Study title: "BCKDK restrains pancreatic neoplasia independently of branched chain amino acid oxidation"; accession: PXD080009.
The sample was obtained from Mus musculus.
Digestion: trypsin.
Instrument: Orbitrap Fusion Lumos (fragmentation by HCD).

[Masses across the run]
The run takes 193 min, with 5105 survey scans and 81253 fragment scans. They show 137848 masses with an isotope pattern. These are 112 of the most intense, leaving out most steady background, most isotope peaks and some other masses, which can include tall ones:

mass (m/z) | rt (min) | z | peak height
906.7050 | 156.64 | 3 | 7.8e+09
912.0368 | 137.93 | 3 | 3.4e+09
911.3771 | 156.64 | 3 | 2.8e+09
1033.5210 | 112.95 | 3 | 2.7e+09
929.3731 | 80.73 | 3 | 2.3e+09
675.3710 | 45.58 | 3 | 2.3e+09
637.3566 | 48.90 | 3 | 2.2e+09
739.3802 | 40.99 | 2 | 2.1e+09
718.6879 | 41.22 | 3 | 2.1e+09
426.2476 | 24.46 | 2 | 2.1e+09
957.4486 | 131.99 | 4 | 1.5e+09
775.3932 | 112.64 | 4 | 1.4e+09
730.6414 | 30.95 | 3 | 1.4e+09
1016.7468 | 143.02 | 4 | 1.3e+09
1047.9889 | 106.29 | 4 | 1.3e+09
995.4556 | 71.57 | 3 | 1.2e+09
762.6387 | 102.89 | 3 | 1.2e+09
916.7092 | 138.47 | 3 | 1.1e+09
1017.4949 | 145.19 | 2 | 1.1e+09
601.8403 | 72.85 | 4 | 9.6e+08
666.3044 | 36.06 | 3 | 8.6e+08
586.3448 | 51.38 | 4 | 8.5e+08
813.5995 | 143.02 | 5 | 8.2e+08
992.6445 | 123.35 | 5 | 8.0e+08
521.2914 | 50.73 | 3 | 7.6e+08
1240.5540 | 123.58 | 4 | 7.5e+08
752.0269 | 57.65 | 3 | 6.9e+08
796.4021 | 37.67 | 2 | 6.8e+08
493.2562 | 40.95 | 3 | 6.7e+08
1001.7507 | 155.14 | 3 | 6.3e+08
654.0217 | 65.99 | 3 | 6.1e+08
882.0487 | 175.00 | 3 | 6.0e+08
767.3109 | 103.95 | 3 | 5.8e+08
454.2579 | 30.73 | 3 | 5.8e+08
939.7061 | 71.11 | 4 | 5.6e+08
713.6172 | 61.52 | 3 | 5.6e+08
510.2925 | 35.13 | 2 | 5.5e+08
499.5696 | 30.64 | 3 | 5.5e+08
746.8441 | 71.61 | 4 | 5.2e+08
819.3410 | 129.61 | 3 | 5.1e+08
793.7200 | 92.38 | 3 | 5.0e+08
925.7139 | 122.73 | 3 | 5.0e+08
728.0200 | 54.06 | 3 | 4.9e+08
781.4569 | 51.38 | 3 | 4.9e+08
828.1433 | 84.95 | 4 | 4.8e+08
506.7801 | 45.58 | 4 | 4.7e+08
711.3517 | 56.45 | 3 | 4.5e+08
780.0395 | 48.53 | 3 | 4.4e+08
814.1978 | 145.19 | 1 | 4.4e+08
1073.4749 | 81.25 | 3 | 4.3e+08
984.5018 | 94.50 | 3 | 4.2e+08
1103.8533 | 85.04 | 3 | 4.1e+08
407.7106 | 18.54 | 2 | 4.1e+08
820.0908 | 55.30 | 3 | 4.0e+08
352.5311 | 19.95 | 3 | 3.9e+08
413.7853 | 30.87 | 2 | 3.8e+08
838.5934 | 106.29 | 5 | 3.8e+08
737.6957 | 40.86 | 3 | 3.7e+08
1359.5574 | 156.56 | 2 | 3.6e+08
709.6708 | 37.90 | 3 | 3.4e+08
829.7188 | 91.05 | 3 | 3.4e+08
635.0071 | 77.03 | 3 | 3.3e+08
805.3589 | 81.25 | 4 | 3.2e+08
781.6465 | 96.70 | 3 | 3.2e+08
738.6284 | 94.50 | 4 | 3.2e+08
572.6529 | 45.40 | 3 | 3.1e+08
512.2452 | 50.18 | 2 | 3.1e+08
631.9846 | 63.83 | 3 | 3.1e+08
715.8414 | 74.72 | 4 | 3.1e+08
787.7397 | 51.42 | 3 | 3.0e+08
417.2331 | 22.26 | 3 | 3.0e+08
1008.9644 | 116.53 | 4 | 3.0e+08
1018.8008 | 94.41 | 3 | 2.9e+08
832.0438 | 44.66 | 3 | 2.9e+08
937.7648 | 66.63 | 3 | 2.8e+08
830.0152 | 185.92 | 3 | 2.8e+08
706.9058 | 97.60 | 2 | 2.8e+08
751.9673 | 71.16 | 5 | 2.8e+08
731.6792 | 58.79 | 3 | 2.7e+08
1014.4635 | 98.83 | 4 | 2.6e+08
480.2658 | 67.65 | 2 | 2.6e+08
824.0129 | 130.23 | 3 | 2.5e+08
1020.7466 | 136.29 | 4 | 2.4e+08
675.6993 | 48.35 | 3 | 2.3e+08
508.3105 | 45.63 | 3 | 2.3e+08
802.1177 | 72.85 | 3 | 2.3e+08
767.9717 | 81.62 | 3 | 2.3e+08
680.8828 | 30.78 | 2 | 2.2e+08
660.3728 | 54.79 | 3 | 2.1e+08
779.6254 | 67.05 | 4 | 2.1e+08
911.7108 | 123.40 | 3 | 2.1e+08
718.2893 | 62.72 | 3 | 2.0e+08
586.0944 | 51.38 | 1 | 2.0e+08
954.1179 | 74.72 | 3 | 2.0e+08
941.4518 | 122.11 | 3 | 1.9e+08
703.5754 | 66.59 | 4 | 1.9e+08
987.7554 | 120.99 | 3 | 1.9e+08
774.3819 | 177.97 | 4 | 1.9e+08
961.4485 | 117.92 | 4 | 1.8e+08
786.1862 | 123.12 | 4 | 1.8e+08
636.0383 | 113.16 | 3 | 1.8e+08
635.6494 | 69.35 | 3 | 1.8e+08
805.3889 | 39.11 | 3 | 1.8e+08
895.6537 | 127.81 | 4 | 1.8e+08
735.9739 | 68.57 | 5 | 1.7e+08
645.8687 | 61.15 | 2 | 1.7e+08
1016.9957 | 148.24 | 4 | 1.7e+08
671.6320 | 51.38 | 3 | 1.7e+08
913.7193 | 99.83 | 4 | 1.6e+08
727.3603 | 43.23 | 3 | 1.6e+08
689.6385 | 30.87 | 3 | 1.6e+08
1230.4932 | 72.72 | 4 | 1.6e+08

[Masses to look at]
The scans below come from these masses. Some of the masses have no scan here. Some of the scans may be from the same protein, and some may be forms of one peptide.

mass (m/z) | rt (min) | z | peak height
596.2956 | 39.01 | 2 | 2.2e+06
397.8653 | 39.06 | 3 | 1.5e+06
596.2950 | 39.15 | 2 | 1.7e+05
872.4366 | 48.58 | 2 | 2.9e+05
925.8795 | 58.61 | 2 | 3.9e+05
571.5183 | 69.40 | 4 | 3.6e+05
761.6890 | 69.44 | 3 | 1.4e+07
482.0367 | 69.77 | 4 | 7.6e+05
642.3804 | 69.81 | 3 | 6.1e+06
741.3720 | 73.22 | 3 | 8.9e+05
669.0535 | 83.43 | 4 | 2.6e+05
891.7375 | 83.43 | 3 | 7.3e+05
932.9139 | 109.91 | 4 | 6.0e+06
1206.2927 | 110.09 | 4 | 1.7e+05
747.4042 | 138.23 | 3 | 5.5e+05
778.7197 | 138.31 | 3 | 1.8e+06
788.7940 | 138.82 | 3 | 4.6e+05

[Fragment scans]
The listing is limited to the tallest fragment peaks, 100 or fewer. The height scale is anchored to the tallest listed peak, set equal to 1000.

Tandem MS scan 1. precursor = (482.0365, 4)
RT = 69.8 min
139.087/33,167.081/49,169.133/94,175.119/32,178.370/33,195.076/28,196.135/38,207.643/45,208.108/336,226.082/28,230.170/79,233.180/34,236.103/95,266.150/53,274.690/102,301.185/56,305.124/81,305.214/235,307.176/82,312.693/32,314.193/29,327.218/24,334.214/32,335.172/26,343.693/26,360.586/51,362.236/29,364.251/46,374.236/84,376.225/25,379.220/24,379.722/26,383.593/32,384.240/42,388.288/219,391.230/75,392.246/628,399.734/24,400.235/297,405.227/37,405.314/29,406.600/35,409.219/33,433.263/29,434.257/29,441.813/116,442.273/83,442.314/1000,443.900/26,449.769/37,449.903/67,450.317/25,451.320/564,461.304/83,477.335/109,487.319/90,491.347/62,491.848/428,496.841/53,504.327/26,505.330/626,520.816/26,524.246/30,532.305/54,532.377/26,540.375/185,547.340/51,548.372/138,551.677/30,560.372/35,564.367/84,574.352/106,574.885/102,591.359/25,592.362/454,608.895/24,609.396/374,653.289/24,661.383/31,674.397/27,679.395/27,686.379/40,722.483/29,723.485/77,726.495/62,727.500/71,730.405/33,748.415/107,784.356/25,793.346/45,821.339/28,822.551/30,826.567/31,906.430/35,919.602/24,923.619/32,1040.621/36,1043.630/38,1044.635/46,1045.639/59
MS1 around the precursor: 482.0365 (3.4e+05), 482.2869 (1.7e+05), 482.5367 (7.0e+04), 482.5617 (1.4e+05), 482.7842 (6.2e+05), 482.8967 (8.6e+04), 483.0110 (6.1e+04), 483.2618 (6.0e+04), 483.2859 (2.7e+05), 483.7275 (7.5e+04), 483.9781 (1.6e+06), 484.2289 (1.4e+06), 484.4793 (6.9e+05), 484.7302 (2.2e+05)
Fragment annotation: 451.320 (y1), 442.314 (y2(2+)), 491.848 (y3(2+)), 540.375 (y4(2+)), 360.586 (y4(3+)), 392.246 (b1), 505.330 (b2), 592.362 (b3), 679.395 (b4), 574.885 (y5-98(2+)), 487.319 (b2-18), 574.352 (b3-18), 661.383 (b4-18), 748.415 (b5-98), 364.251 (a1), 477.335 (a2), 564.367 (a3), 532.377 (VK(+304.21) internal), 305.214 (intact tag)
Proposed peptides:
* (+304.21)-SLSSS(+79.97)PVK(+304.21)K(+304.21) (prob. 0.99)

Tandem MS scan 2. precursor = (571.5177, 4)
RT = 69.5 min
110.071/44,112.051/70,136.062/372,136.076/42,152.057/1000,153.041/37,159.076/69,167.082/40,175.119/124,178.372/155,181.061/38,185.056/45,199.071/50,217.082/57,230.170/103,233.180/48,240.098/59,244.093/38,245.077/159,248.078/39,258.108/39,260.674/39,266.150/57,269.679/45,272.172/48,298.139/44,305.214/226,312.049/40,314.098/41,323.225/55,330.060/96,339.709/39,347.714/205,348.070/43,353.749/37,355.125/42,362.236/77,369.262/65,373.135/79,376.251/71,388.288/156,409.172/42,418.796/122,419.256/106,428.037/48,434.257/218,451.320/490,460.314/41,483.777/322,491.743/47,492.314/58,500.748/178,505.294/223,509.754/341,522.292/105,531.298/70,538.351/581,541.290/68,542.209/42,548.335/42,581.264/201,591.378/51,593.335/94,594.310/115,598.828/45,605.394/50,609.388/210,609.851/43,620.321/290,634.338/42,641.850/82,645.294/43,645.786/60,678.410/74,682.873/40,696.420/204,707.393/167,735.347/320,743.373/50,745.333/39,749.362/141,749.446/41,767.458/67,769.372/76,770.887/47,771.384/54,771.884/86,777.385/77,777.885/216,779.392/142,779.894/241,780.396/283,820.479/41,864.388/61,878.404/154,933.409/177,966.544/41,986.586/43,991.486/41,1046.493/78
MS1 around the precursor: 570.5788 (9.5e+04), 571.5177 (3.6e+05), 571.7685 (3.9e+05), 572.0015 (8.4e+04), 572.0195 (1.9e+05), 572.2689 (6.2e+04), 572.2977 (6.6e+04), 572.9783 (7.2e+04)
Fragment annotation: 451.320 (y1), 538.351 (y2), 269.679 (y2(2+)), 609.388 (y3), 696.420 (y4), 767.458 (y5), 434.257 (b1), 505.294 (b2), 620.321 (b3), 735.347 (b4), 864.388 (b5), 260.674 (y2-18(2+)), 591.378 (y3-18), 678.410 (y4-18), 339.709 (y4-18(2+)), 749.446 (y5-18), 933.409 (b6-98), 1046.493 (b7-98), 355.125 (DEQ-18 internal), 373.135 (DEQ internal), 305.214 (intact tag)
Proposed peptides:
* (+304.21)-EADDES(+79.97)LDEQASASK(+304.21) (prob. 0.99)

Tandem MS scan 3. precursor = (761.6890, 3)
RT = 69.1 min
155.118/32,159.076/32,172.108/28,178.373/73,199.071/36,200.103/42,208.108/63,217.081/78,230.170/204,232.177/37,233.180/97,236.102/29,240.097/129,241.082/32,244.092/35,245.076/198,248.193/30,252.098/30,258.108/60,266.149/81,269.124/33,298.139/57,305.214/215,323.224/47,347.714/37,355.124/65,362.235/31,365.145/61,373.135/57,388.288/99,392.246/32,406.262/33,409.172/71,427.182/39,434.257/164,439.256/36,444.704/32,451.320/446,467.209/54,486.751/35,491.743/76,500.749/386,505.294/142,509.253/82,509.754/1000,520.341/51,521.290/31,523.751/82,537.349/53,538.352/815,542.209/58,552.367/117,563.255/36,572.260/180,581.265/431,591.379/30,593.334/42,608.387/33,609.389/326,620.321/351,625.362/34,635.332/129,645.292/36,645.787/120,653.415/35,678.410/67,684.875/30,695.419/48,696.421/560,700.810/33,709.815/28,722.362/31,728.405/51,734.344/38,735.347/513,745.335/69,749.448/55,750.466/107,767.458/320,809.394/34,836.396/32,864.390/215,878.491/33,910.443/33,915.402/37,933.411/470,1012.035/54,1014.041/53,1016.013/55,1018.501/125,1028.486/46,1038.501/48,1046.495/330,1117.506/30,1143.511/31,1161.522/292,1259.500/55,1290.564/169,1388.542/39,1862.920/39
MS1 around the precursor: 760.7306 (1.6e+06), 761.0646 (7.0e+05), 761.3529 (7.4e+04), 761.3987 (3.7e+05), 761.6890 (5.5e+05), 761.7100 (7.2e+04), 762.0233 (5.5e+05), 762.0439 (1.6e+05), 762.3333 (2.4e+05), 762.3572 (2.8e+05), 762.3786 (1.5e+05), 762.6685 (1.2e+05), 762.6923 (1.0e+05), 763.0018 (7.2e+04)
The same neutral mass as scan 2, in a different charge state and at about the same time. The peaks in common include that scan's b3, b4, b5, y1, y2, y3, y4 and y5.
Fragment annotation: 451.320 (y1), 538.352 (y2), 609.389 (y3), 696.421 (y4), 767.458 (y5), 434.257 (b1), 505.294 (b2), 620.321 (b3), 735.347 (b4), 864.390 (b5), 1259.500 (b8), 1388.542 (b9), 520.341 (y2-18), 591.379 (y3-18), 678.410 (y4-18), 749.448 (y5-18), 878.491 (y6-17), 439.256 (y6-18(2+)), 933.411 (b6-98), 1046.495 (b7-98), 1161.522 (b8-98), 1290.564 (b9-98), 406.262 (a1), 836.396 (a5), 159.076 (AS internal), 172.108 (QA-28 internal), 200.103 (QA internal), 217.081 (DE-28 internal), 240.097 (EQ-18 internal), 245.076 (DE internal), 258.108 (EQ internal), 355.124 (DEQ-18 internal), 373.135 (DEQ internal), 305.214 (intact tag)
Proposed peptides:
* (+304.21)-EADDES(+79.97)LDEQASASK(+304.21) (prob. 0.99)

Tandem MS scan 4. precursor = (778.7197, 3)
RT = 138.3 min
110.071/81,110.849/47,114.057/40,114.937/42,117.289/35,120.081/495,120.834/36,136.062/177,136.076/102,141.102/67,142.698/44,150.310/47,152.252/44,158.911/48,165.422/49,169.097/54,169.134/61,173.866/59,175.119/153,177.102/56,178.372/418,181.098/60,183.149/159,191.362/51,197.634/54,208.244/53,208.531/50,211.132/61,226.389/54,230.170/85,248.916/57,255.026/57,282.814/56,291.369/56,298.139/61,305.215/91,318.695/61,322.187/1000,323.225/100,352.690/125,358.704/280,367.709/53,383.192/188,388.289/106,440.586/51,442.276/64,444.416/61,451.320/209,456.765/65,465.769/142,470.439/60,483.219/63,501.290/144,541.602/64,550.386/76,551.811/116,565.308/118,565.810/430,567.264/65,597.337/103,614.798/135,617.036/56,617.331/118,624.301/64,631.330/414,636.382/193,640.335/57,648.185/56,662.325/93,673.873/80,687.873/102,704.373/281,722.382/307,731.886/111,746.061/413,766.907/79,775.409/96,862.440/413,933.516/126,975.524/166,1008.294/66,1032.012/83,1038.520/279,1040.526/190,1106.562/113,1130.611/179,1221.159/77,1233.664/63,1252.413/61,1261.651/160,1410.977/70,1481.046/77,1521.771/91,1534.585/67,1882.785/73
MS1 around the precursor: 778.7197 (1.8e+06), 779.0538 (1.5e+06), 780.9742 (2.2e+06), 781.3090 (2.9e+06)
Fragment annotation: 175.119 (y1), 322.187 (y2), 704.373 (y6), 352.690 (y6(2+)), 775.409 (y7), 862.440 (y8), 975.524 (y9), 1106.562 (y10), 367.709 (b4(2+)), 614.798 (b8(2+)), 358.704 (b4-18(2+)), 465.769 (b6-98(2+)), 501.290 (b7-98(2+)), 1130.611 (b8-98), 565.810 (b8-98(2+)), 1261.651 (b9-98), 631.330 (b9-98(2+)), 687.873 (b10-98(2+)), 766.907 (b12-98(2+)), 746.061 (precursor-98(3+)), 141.102 (AP-28 internal), 169.097 (AP internal), 383.192 (PLGD internal), 120.081 (imm(F)), 305.215 (intact tag)
Proposed peptides:
* (+304.21)-SRADLT(+79.97)AEMISAPLGDFR (prob. 0.50)
* (+304.21)-S(+79.97)RADLTAEMISAPLGDFR (prob. 0.50)

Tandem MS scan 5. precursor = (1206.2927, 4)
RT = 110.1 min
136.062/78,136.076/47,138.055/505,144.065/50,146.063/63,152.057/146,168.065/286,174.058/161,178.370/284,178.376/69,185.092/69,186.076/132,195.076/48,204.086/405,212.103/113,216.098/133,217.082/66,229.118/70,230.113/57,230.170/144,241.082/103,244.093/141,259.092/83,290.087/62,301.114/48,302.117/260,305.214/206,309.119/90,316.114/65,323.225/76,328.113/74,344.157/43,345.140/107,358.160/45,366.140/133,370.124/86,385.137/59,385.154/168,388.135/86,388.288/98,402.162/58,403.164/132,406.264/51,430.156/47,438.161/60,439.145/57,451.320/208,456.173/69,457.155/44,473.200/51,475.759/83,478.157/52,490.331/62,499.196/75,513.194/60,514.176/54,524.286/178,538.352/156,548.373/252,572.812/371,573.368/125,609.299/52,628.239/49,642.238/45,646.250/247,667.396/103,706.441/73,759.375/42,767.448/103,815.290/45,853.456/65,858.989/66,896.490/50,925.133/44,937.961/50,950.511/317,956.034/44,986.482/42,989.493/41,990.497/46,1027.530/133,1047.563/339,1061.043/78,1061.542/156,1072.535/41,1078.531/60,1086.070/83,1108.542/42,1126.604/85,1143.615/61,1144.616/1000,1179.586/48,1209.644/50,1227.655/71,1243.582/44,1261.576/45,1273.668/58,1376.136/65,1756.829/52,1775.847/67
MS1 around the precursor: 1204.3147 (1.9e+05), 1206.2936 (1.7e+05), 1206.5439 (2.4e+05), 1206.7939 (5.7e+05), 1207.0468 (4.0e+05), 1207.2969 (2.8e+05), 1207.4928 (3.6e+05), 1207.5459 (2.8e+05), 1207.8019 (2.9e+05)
Fragment annotation: 451.320 (y1), 538.352 (y2), 667.396 (y3), 853.456 (y5), 950.511 (y6), 475.759 (y6(2+)), 1047.563 (y7), 524.286 (y7(2+)), 1144.616 (y8), 572.812 (y8(2+)), 174.058 (b1), 302.117 (b2), 403.164 (b3), 646.250 (b5), 1126.604 (y8-18), 1227.655 (y9-98), 858.989 (y11-98(2+)), 956.034 (y13-98(2+)), 1086.070 (y15-98(2+)), 385.154 (b3-18), 499.196 (b4-18), 628.239 (b5-18), 815.290 (b7-17), 146.063 (a1), 301.114 (NEG internal), 316.114 (EGE internal), 344.157 (QTN internal), 345.140 (TNE internal), 358.160 (EVE internal), 370.124 (EEE-18 internal), 388.135 (EEE internal), 402.162 (TNEG internal), 430.156 (NEGE internal), 473.200 (QTNE internal), 305.214 (intact tag)
Proposed peptides:
* (+42.01)-MQTNEGEVEEESSSQVEQEDFVMEGHGK(+304.21)T(+79.97)PPPGEESK(+304.21) (prob. 0.85)

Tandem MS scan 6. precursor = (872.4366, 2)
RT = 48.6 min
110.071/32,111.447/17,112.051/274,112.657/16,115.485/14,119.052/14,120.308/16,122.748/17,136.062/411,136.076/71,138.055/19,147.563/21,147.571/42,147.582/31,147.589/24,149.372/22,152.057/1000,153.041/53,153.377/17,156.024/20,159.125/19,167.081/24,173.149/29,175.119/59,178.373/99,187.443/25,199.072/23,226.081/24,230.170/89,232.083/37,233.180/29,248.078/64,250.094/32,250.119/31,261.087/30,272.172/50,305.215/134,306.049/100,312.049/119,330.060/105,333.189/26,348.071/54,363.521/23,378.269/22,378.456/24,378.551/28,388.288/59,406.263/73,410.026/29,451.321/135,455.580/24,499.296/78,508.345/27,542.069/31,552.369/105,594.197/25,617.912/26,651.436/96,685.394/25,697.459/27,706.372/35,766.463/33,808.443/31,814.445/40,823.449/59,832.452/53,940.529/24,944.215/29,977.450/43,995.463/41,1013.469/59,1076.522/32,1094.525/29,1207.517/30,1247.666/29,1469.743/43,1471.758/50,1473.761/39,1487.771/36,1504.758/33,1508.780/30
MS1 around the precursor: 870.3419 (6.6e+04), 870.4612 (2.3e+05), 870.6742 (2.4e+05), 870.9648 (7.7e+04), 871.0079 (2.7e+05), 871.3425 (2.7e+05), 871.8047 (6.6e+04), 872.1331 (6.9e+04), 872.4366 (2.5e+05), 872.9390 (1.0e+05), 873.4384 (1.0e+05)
Fragment annotation: 451.321 (y1), 552.369 (y2), 651.436 (y3), 766.463 (y4), 940.529 (y6), 406.263 (b1), 706.372 (b5-98), 995.463 (b8-98), 1094.525 (b9-98), 378.269 (a1), 823.449 (precursor-98(2+)), 305.215 (intact tag)
Proposed peptides:
* (+304.21)-TSGSS(+79.97)SSDVTK(+304.21) (prob. 0.35)
* (+304.21)-TS(+79.97)GSSSSDVTK(+304.21) (prob. 0.25)
* (+304.21)-TSGS(+79.97)SSSDVTK(+304.21) (prob. 0.25)

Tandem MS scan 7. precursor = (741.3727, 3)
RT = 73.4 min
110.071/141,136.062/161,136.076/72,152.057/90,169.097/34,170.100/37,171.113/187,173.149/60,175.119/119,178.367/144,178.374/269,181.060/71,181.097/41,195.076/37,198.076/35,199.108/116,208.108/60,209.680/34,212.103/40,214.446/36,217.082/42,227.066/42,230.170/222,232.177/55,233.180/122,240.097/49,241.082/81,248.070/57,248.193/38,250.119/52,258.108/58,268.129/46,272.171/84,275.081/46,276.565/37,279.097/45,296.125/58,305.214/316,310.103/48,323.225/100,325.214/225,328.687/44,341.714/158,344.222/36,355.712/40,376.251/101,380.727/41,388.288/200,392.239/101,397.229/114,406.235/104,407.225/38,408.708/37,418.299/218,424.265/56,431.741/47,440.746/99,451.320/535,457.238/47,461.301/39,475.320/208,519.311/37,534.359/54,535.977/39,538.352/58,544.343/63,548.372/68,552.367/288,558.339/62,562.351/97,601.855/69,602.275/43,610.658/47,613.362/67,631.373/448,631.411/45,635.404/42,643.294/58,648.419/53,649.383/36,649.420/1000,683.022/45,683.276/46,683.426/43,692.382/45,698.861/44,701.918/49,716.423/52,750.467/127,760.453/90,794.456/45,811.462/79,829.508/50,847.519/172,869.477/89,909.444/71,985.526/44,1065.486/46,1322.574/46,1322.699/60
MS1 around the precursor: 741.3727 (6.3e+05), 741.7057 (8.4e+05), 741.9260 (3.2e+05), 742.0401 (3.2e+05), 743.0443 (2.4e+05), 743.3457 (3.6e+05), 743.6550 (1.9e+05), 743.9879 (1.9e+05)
Fragment annotation: 451.320 (y1), 552.367 (y2), 649.420 (y3), 325.214 (y3(2+)), 750.467 (y4), 847.519 (y5), 424.265 (y5(2+)), 698.861 (y10(2+)), 602.275 (y14(3+)), 418.299 (b1), 475.320 (b2), 562.351 (b3), 631.411 (y3-18), 829.508 (y5-18), 544.343 (b3-18), 631.373 (b4-98), 909.444 (b6-18), 534.359 (a3), 305.214 (intact tag)
Proposed peptides:
* (+304.21)-LGSS(+79.97)PTSSC(+57.02)NPTPTK(+304.21) (prob. 0.65)
* (+304.21)-LGSSPTS(+79.97)SC(+57.02)NPTPTK(+304.21) (prob. 0.15)
* (+304.21)-LGSSPT(+79.97)SSC(+57.02)NPTPTK(+304.21) (prob. 0.10)
* (+304.21)-LGSSPTSS(+79.97)C(+57.02)NPTPTK(+304.21) (prob. 0.10)

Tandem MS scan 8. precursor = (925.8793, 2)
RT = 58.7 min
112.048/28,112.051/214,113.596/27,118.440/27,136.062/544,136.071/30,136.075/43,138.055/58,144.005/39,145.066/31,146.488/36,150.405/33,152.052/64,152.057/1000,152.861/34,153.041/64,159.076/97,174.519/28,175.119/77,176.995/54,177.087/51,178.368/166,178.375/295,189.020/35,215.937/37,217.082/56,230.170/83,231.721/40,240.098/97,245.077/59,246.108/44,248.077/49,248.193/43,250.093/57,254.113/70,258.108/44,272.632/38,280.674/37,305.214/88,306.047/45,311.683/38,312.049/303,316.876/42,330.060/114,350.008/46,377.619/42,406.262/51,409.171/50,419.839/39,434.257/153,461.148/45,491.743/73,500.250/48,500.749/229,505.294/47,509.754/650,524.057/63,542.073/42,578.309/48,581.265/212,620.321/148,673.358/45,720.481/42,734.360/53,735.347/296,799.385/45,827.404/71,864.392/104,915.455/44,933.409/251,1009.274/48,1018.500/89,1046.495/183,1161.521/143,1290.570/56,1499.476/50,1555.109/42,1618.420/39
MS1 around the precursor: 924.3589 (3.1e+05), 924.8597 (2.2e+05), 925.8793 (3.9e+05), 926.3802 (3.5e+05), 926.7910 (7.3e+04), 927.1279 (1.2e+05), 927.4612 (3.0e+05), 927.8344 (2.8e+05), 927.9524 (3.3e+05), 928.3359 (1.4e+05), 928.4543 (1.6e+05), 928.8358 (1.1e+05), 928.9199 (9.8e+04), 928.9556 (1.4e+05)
Against scan 2, the neutral mass is about 432.30 Da lighter. Recurring here: that scan's b1, b2, b3, b4 and b5. Shifted by that mass: scan 2's y3 to 177.087 (y2 here).
Fragment annotation: 177.087 (y2), 434.257 (b1), 505.294 (b2), 620.321 (b3), 735.347 (b4), 864.392 (b5), 159.076 (y2-18), 246.108 (y3-18), 933.409 (b6-98), 1046.495 (b7-98), 1161.521 (b8-98), 1290.570 (b9-98), 406.262 (a1), 305.214 (intact tag)
Proposed peptides:
* (+304.21)-EADDES(+79.97)LDEQASAS (prob. 0.99)

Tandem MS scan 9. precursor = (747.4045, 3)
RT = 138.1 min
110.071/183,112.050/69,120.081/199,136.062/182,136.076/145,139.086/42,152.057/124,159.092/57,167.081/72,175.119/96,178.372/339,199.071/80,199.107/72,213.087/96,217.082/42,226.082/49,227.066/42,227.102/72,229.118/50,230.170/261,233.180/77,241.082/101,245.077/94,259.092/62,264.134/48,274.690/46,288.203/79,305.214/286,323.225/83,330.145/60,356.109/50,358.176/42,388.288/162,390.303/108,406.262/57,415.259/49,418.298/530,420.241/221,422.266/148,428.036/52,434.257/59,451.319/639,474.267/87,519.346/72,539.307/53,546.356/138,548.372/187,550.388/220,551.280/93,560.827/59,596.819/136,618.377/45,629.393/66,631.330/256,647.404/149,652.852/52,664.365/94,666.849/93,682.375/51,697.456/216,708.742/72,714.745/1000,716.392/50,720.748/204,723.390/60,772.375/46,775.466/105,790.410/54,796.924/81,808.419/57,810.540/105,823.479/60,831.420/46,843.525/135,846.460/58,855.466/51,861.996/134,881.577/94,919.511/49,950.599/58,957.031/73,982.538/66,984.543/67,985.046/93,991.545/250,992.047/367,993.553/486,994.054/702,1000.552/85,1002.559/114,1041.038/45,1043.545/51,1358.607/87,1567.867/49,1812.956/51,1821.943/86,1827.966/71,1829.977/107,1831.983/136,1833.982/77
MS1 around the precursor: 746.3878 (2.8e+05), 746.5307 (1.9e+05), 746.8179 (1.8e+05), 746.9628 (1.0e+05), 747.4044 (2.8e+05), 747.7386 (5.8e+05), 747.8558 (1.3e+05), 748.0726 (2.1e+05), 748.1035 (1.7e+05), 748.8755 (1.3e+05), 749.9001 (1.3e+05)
Fragment annotation: 451.319 (y1), 550.388 (y2), 697.456 (y3), 810.540 (y4), 881.577 (y5), 420.241 (b1), 551.280 (b2), 664.365 (b3), 808.419 (b5), 539.307 (b7(2+)), 596.819 (b8(2+)), 772.375 (b11(2+)), 950.599 (y6-98), 861.996 (y13-98(2+)), 790.410 (b5-18), 631.330 (b9-98(2+)), 666.849 (b10-98(2+)), 723.390 (b11-98(2+)), 796.924 (b12-98(2+)), 846.460 (b13-98(2+)), 714.745 (precursor-98(3+)), 120.081 (imm(F)), 305.214 (intact tag)
Proposed peptides:
* (+304.21)-DMLGSLRDS(+79.97)ALFVK(+304.21) (prob. 0.99)

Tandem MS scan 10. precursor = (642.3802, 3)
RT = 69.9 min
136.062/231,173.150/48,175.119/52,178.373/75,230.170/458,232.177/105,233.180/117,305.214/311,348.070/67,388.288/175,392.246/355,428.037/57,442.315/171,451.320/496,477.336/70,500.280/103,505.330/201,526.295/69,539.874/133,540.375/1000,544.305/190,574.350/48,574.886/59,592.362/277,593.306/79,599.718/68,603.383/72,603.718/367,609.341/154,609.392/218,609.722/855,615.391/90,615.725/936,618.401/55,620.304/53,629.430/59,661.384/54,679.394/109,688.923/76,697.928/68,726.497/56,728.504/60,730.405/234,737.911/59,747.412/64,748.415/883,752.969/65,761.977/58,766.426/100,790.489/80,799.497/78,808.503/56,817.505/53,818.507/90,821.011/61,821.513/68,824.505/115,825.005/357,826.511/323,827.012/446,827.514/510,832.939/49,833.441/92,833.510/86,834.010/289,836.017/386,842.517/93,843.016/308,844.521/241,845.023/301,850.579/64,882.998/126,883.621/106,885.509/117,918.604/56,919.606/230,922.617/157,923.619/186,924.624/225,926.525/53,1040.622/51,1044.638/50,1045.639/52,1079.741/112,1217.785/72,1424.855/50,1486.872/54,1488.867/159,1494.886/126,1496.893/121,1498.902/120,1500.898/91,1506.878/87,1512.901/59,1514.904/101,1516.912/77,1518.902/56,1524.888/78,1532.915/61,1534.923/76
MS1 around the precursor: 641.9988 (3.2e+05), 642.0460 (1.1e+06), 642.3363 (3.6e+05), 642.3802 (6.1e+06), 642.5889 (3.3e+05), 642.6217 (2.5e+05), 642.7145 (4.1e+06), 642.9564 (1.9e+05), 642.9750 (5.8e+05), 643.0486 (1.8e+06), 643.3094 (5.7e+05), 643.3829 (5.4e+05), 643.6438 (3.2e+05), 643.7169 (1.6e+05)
The same neutral mass as scan 1, in a different charge state and at about the same time. Shared peaks include that scan's b1, b2, b3, b4, y1, y2(2+) and y4(2+).
Fragment annotation: 451.320 (y1), 883.621 (y2), 442.315 (y2(2+)), 1079.741 (y4), 540.375 (y4(2+)), 392.246 (b1), 505.330 (b2), 592.362 (b3), 679.394 (b4), 737.911 (b8(2+)), 574.886 (y5-98(2+)), 618.401 (y6-98(2+)), 574.350 (b3-18), 661.384 (b4-18), 748.415 (b5-98), 688.923 (b8-98(2+)), 477.336 (a2), 609.722 (precursor-98(3+)), 629.430 (PVK(+304.21) internal), 305.214 (intact tag)
Proposed peptides:
* (+304.21)-SLSSS(+79.97)PVK(+304.21)K(+304.21) (prob. 0.99)

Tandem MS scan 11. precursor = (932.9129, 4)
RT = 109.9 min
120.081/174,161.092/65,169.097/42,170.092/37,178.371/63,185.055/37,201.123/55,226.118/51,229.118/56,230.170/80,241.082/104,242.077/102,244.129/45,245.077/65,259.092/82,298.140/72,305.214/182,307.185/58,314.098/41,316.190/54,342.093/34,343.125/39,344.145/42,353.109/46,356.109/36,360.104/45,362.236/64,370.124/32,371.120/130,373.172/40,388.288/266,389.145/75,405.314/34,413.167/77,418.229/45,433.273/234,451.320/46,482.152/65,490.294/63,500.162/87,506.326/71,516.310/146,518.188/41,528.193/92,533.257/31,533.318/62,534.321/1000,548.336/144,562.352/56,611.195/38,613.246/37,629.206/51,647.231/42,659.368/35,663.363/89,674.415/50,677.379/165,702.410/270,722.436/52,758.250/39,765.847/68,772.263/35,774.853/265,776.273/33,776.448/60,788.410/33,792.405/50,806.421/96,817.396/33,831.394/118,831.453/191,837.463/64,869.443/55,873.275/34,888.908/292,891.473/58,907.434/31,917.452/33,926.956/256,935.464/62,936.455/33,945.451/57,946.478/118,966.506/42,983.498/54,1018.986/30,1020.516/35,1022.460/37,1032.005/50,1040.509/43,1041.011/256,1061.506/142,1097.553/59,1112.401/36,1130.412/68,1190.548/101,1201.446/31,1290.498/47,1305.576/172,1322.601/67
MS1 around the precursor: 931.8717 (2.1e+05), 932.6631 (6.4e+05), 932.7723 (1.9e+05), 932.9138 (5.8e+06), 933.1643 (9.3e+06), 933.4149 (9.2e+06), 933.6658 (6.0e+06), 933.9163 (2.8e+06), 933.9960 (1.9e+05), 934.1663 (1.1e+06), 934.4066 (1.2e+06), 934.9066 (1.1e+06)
Fragment annotation: 451.320 (y1), 433.273 (b1), 534.321 (b2), 516.310 (b2-18), 817.396 (b5-18), 506.326 (a2), 120.081 (imm(F)), 305.214 (intact tag)
Proposed peptides:
* (+304.21)-QTN(+0.98)EGEVEEES(+79.97)SSQVEQEDFVMEGHGK(+304.21) selected as M+1 (prob. 0.10)
* (+304.21)-QTNEGEVEEES(+79.97)SSQVEQ(+0.98)EDFVMEGHGK(+304.21) selected as M+1 (prob. 0.10)
* (+304.21)-QTNEGEVEEES(+79.97)SSQ(+0.98)VEQEDFVMEGHGK(+304.21) selected as M+1 (prob. 0.10)
* (+304.21)-QTNEGEVEEES(+79.97)SSQVEQEDFVMEGHGK(+304.21) selected as M+2 (prob. 0.05)

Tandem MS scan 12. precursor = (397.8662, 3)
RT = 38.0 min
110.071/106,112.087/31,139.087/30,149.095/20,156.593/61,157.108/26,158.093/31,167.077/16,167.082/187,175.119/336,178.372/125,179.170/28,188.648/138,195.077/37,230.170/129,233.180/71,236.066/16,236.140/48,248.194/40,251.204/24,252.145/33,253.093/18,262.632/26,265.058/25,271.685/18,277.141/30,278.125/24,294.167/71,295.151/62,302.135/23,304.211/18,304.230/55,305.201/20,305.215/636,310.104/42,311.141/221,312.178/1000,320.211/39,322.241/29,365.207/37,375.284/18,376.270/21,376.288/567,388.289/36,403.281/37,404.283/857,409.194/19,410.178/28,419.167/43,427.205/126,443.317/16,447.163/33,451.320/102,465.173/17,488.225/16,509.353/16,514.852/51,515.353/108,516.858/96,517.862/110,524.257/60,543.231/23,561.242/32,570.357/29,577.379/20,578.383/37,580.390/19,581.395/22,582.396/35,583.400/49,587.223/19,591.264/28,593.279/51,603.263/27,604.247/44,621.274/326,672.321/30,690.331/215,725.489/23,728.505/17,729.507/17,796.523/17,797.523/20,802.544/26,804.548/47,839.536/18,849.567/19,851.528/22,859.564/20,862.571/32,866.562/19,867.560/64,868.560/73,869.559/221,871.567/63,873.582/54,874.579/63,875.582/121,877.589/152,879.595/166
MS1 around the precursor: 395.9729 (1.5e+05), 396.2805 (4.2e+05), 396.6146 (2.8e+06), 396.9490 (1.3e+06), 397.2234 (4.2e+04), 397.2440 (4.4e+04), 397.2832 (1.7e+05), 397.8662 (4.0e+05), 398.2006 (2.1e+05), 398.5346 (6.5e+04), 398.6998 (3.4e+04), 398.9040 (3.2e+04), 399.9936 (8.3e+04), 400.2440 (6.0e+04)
Fragment annotation: 175.119 (y1), 312.178 (y2), 156.593 (y2(2+)), 427.205 (y3), 524.257 (y4), 262.632 (y4(2+)), 404.283 (b1), 157.108 (y1-18), 158.093 (y1-17), 294.167 (y2-18), 295.151 (y2-17), 409.194 (y3-18), 410.178 (y3-17), 593.279 (y5-98), 690.331 (y6-98), 570.357 (b3-98), 376.288 (a1), 365.207 (precursor-98(3+)), 253.093 (DH internal), 265.058 (PS(+79.97) internal), 110.071 (imm(H)), 112.087 (imm(R-17)), 305.215 (intact tag)
Proposed peptides:
* (+304.21)-VPS(+79.97)PDHR (prob. 0.99)

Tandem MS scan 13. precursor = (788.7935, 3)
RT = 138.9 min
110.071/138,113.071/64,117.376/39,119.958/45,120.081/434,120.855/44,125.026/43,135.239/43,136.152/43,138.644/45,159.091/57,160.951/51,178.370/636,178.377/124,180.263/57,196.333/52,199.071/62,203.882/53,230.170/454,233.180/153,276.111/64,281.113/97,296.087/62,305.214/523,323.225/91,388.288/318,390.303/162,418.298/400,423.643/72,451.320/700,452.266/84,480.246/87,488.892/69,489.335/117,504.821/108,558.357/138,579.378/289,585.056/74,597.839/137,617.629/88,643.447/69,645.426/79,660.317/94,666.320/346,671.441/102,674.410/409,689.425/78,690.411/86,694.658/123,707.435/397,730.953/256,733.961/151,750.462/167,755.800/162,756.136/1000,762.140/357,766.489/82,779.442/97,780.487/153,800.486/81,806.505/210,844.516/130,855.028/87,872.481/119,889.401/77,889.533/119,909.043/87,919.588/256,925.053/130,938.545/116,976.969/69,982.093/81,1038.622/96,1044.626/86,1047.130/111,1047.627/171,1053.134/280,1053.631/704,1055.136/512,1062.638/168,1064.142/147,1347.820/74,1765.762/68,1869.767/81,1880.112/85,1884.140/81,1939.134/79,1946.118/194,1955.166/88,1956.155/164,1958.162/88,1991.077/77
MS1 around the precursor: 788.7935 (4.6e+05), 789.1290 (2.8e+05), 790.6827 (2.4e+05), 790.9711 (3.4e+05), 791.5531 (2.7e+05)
Fragment annotation: 451.320 (y1), 579.378 (y2), 707.435 (y3), 806.505 (y4), 919.588 (y5), 733.961 (y7(2+)), 855.028 (y9(2+)), 418.298 (b1), 489.335 (b2), 689.425 (y3-18), 690.411 (y3-17), 889.533 (y10-98(2+)), 925.053 (y11-98(2+)), 558.357 (b3-98), 671.441 (b4-98), 800.486 (b5-98), 1347.820 (b7-98), 674.410 (b7-98(2+)), 730.953 (b8-98(2+)), 780.487 (b9-98(2+)), 844.516 (b10-98(2+)), 390.303 (a1), 756.136 (precursor-98(3+)), 305.214 (intact tag)
Proposed peptides:
* (+304.21)-LAS(+79.97)LEK(+304.21)DLVQQK(+304.21) (prob. 0.99)

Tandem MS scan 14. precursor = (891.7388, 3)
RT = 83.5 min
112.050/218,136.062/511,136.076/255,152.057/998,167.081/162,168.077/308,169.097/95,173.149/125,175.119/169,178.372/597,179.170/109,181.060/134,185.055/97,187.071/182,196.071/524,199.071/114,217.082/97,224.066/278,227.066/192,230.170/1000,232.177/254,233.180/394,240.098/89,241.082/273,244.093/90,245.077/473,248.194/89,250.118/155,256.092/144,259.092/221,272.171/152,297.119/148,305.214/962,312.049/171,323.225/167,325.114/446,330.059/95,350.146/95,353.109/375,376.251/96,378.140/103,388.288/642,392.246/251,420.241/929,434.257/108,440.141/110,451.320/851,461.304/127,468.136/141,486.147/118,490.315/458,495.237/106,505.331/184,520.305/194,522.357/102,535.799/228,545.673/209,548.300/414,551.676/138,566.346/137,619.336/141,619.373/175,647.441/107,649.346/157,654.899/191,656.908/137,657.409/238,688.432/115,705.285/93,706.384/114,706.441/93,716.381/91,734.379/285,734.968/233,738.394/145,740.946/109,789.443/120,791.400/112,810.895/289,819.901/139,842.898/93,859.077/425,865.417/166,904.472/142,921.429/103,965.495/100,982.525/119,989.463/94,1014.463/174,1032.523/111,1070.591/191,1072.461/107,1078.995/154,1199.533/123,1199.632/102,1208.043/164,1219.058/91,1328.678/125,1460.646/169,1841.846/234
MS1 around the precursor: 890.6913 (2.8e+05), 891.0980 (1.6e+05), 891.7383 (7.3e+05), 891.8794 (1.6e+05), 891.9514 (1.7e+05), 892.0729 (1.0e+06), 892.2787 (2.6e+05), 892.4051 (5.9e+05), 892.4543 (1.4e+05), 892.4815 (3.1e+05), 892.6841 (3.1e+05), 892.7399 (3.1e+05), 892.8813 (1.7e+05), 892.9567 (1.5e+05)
Fragment annotation: 451.320 (y1), 566.346 (y2), 1070.591 (y7), 535.799 (y7(2+)), 1199.632 (y8), 1328.678 (y9), 420.241 (b1), 548.300 (b2), 734.379 (b3), 791.400 (b4), 434.257 (y4-18(2+)), 982.525 (y6-17), 1841.846 (y14-98), 921.429 (y14-98(2+)), 1014.463 (y15-98(2+)), 989.463 (b6-98), 392.246 (a1), 520.305 (a2), 706.384 (a3), 859.077 (precursor-98(3+)), 136.076 (imm(Y)), 305.214 (intact tag)
Proposed peptides:
* (+304.21)-DQWGS(+79.97)EEEEEAGGYRDK(+304.21) (prob. 0.99)

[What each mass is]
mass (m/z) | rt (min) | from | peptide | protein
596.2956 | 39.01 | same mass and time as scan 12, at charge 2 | (+304.21)-VPS(+79.97)PDHR | Prpf38a
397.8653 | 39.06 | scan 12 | (+304.21)-VPS(+79.97)PDHR | Prpf38a
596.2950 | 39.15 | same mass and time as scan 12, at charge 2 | (+304.21)-VPS(+79.97)PDHR | Prpf38a
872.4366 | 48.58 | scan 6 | (+304.21)-TSGSS(+79.97)SSDVTK(+304.21) (site uncertain) | Specc1
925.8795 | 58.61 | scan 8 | (+304.21)-EADDES(+79.97)LDEQASAS | Cdc42ep4
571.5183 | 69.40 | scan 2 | (+304.21)-EADDES(+79.97)LDEQASASK(+304.21) | Cdc42ep4
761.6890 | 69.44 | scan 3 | (+304.21)-EADDES(+79.97)LDEQASASK(+304.21) | Cdc42ep4
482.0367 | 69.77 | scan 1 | (+304.21)-SLSSS(+79.97)PVK(+304.21)K(+304.21) | Cdc42ep4
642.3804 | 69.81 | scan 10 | (+304.21)-SLSSS(+79.97)PVK(+304.21)K(+304.21) | Cdc42ep4
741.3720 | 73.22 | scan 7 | (+304.21)-LGSS(+79.97)PTSSC(+57.02)NPTPTK(+304.21) (site uncertain) | Specc1
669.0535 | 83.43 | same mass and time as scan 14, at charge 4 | (+304.21)-DQWGS(+79.97)EEEEEAGGYRDK(+304.21) | Cdc42ep4
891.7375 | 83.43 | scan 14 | (+304.21)-DQWGS(+79.97)EEEEEAGGYRDK(+304.21) | Cdc42ep4
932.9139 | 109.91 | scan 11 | (+304.21)-QTN(+0.98)EGEVEEES(+79.97)SSQVEQEDFVMEGHGK(+304.21) selected as M+1 (only a guess) | Tnrc6b, if the peptide is right
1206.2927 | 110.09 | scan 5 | (+42.01)-MQTNEGEVEEESSSQVEQEDFVMEGHGK(+304.21)T(+79.97)PPPGEESK(+304.21) | Tnrc6b
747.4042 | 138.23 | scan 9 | (+304.21)-DMLGSLRDS(+79.97)ALFVK(+304.21) | Cdc42ep4
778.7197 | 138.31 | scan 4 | (+304.21)-SRADLT(+79.97)AEMISAPLGDFR (site uncertain) | Cdc42ep4
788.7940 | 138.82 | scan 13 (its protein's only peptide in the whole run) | (+304.21)-LAS(+79.97)LEK(+304.21)DLVQQK(+304.21) | Kif16b (rests on one peptide)

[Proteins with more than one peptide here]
- Scans 1, 2, 3, 4, 8, 9, 10 and 14: 6 peptides of Cdc42 effector protein 4 (Cdc42ep4, Q9JM96). These scans cover residues 18-35, 59-73, 99-112, 136-144 and 219-235 of its 349 residues.
- Scans 6 and 7: 2 peptides of Cytospin-B (Specc1, Q5SXY1). These scans cover residues 130-144 and 310-320 of its 1067 residues.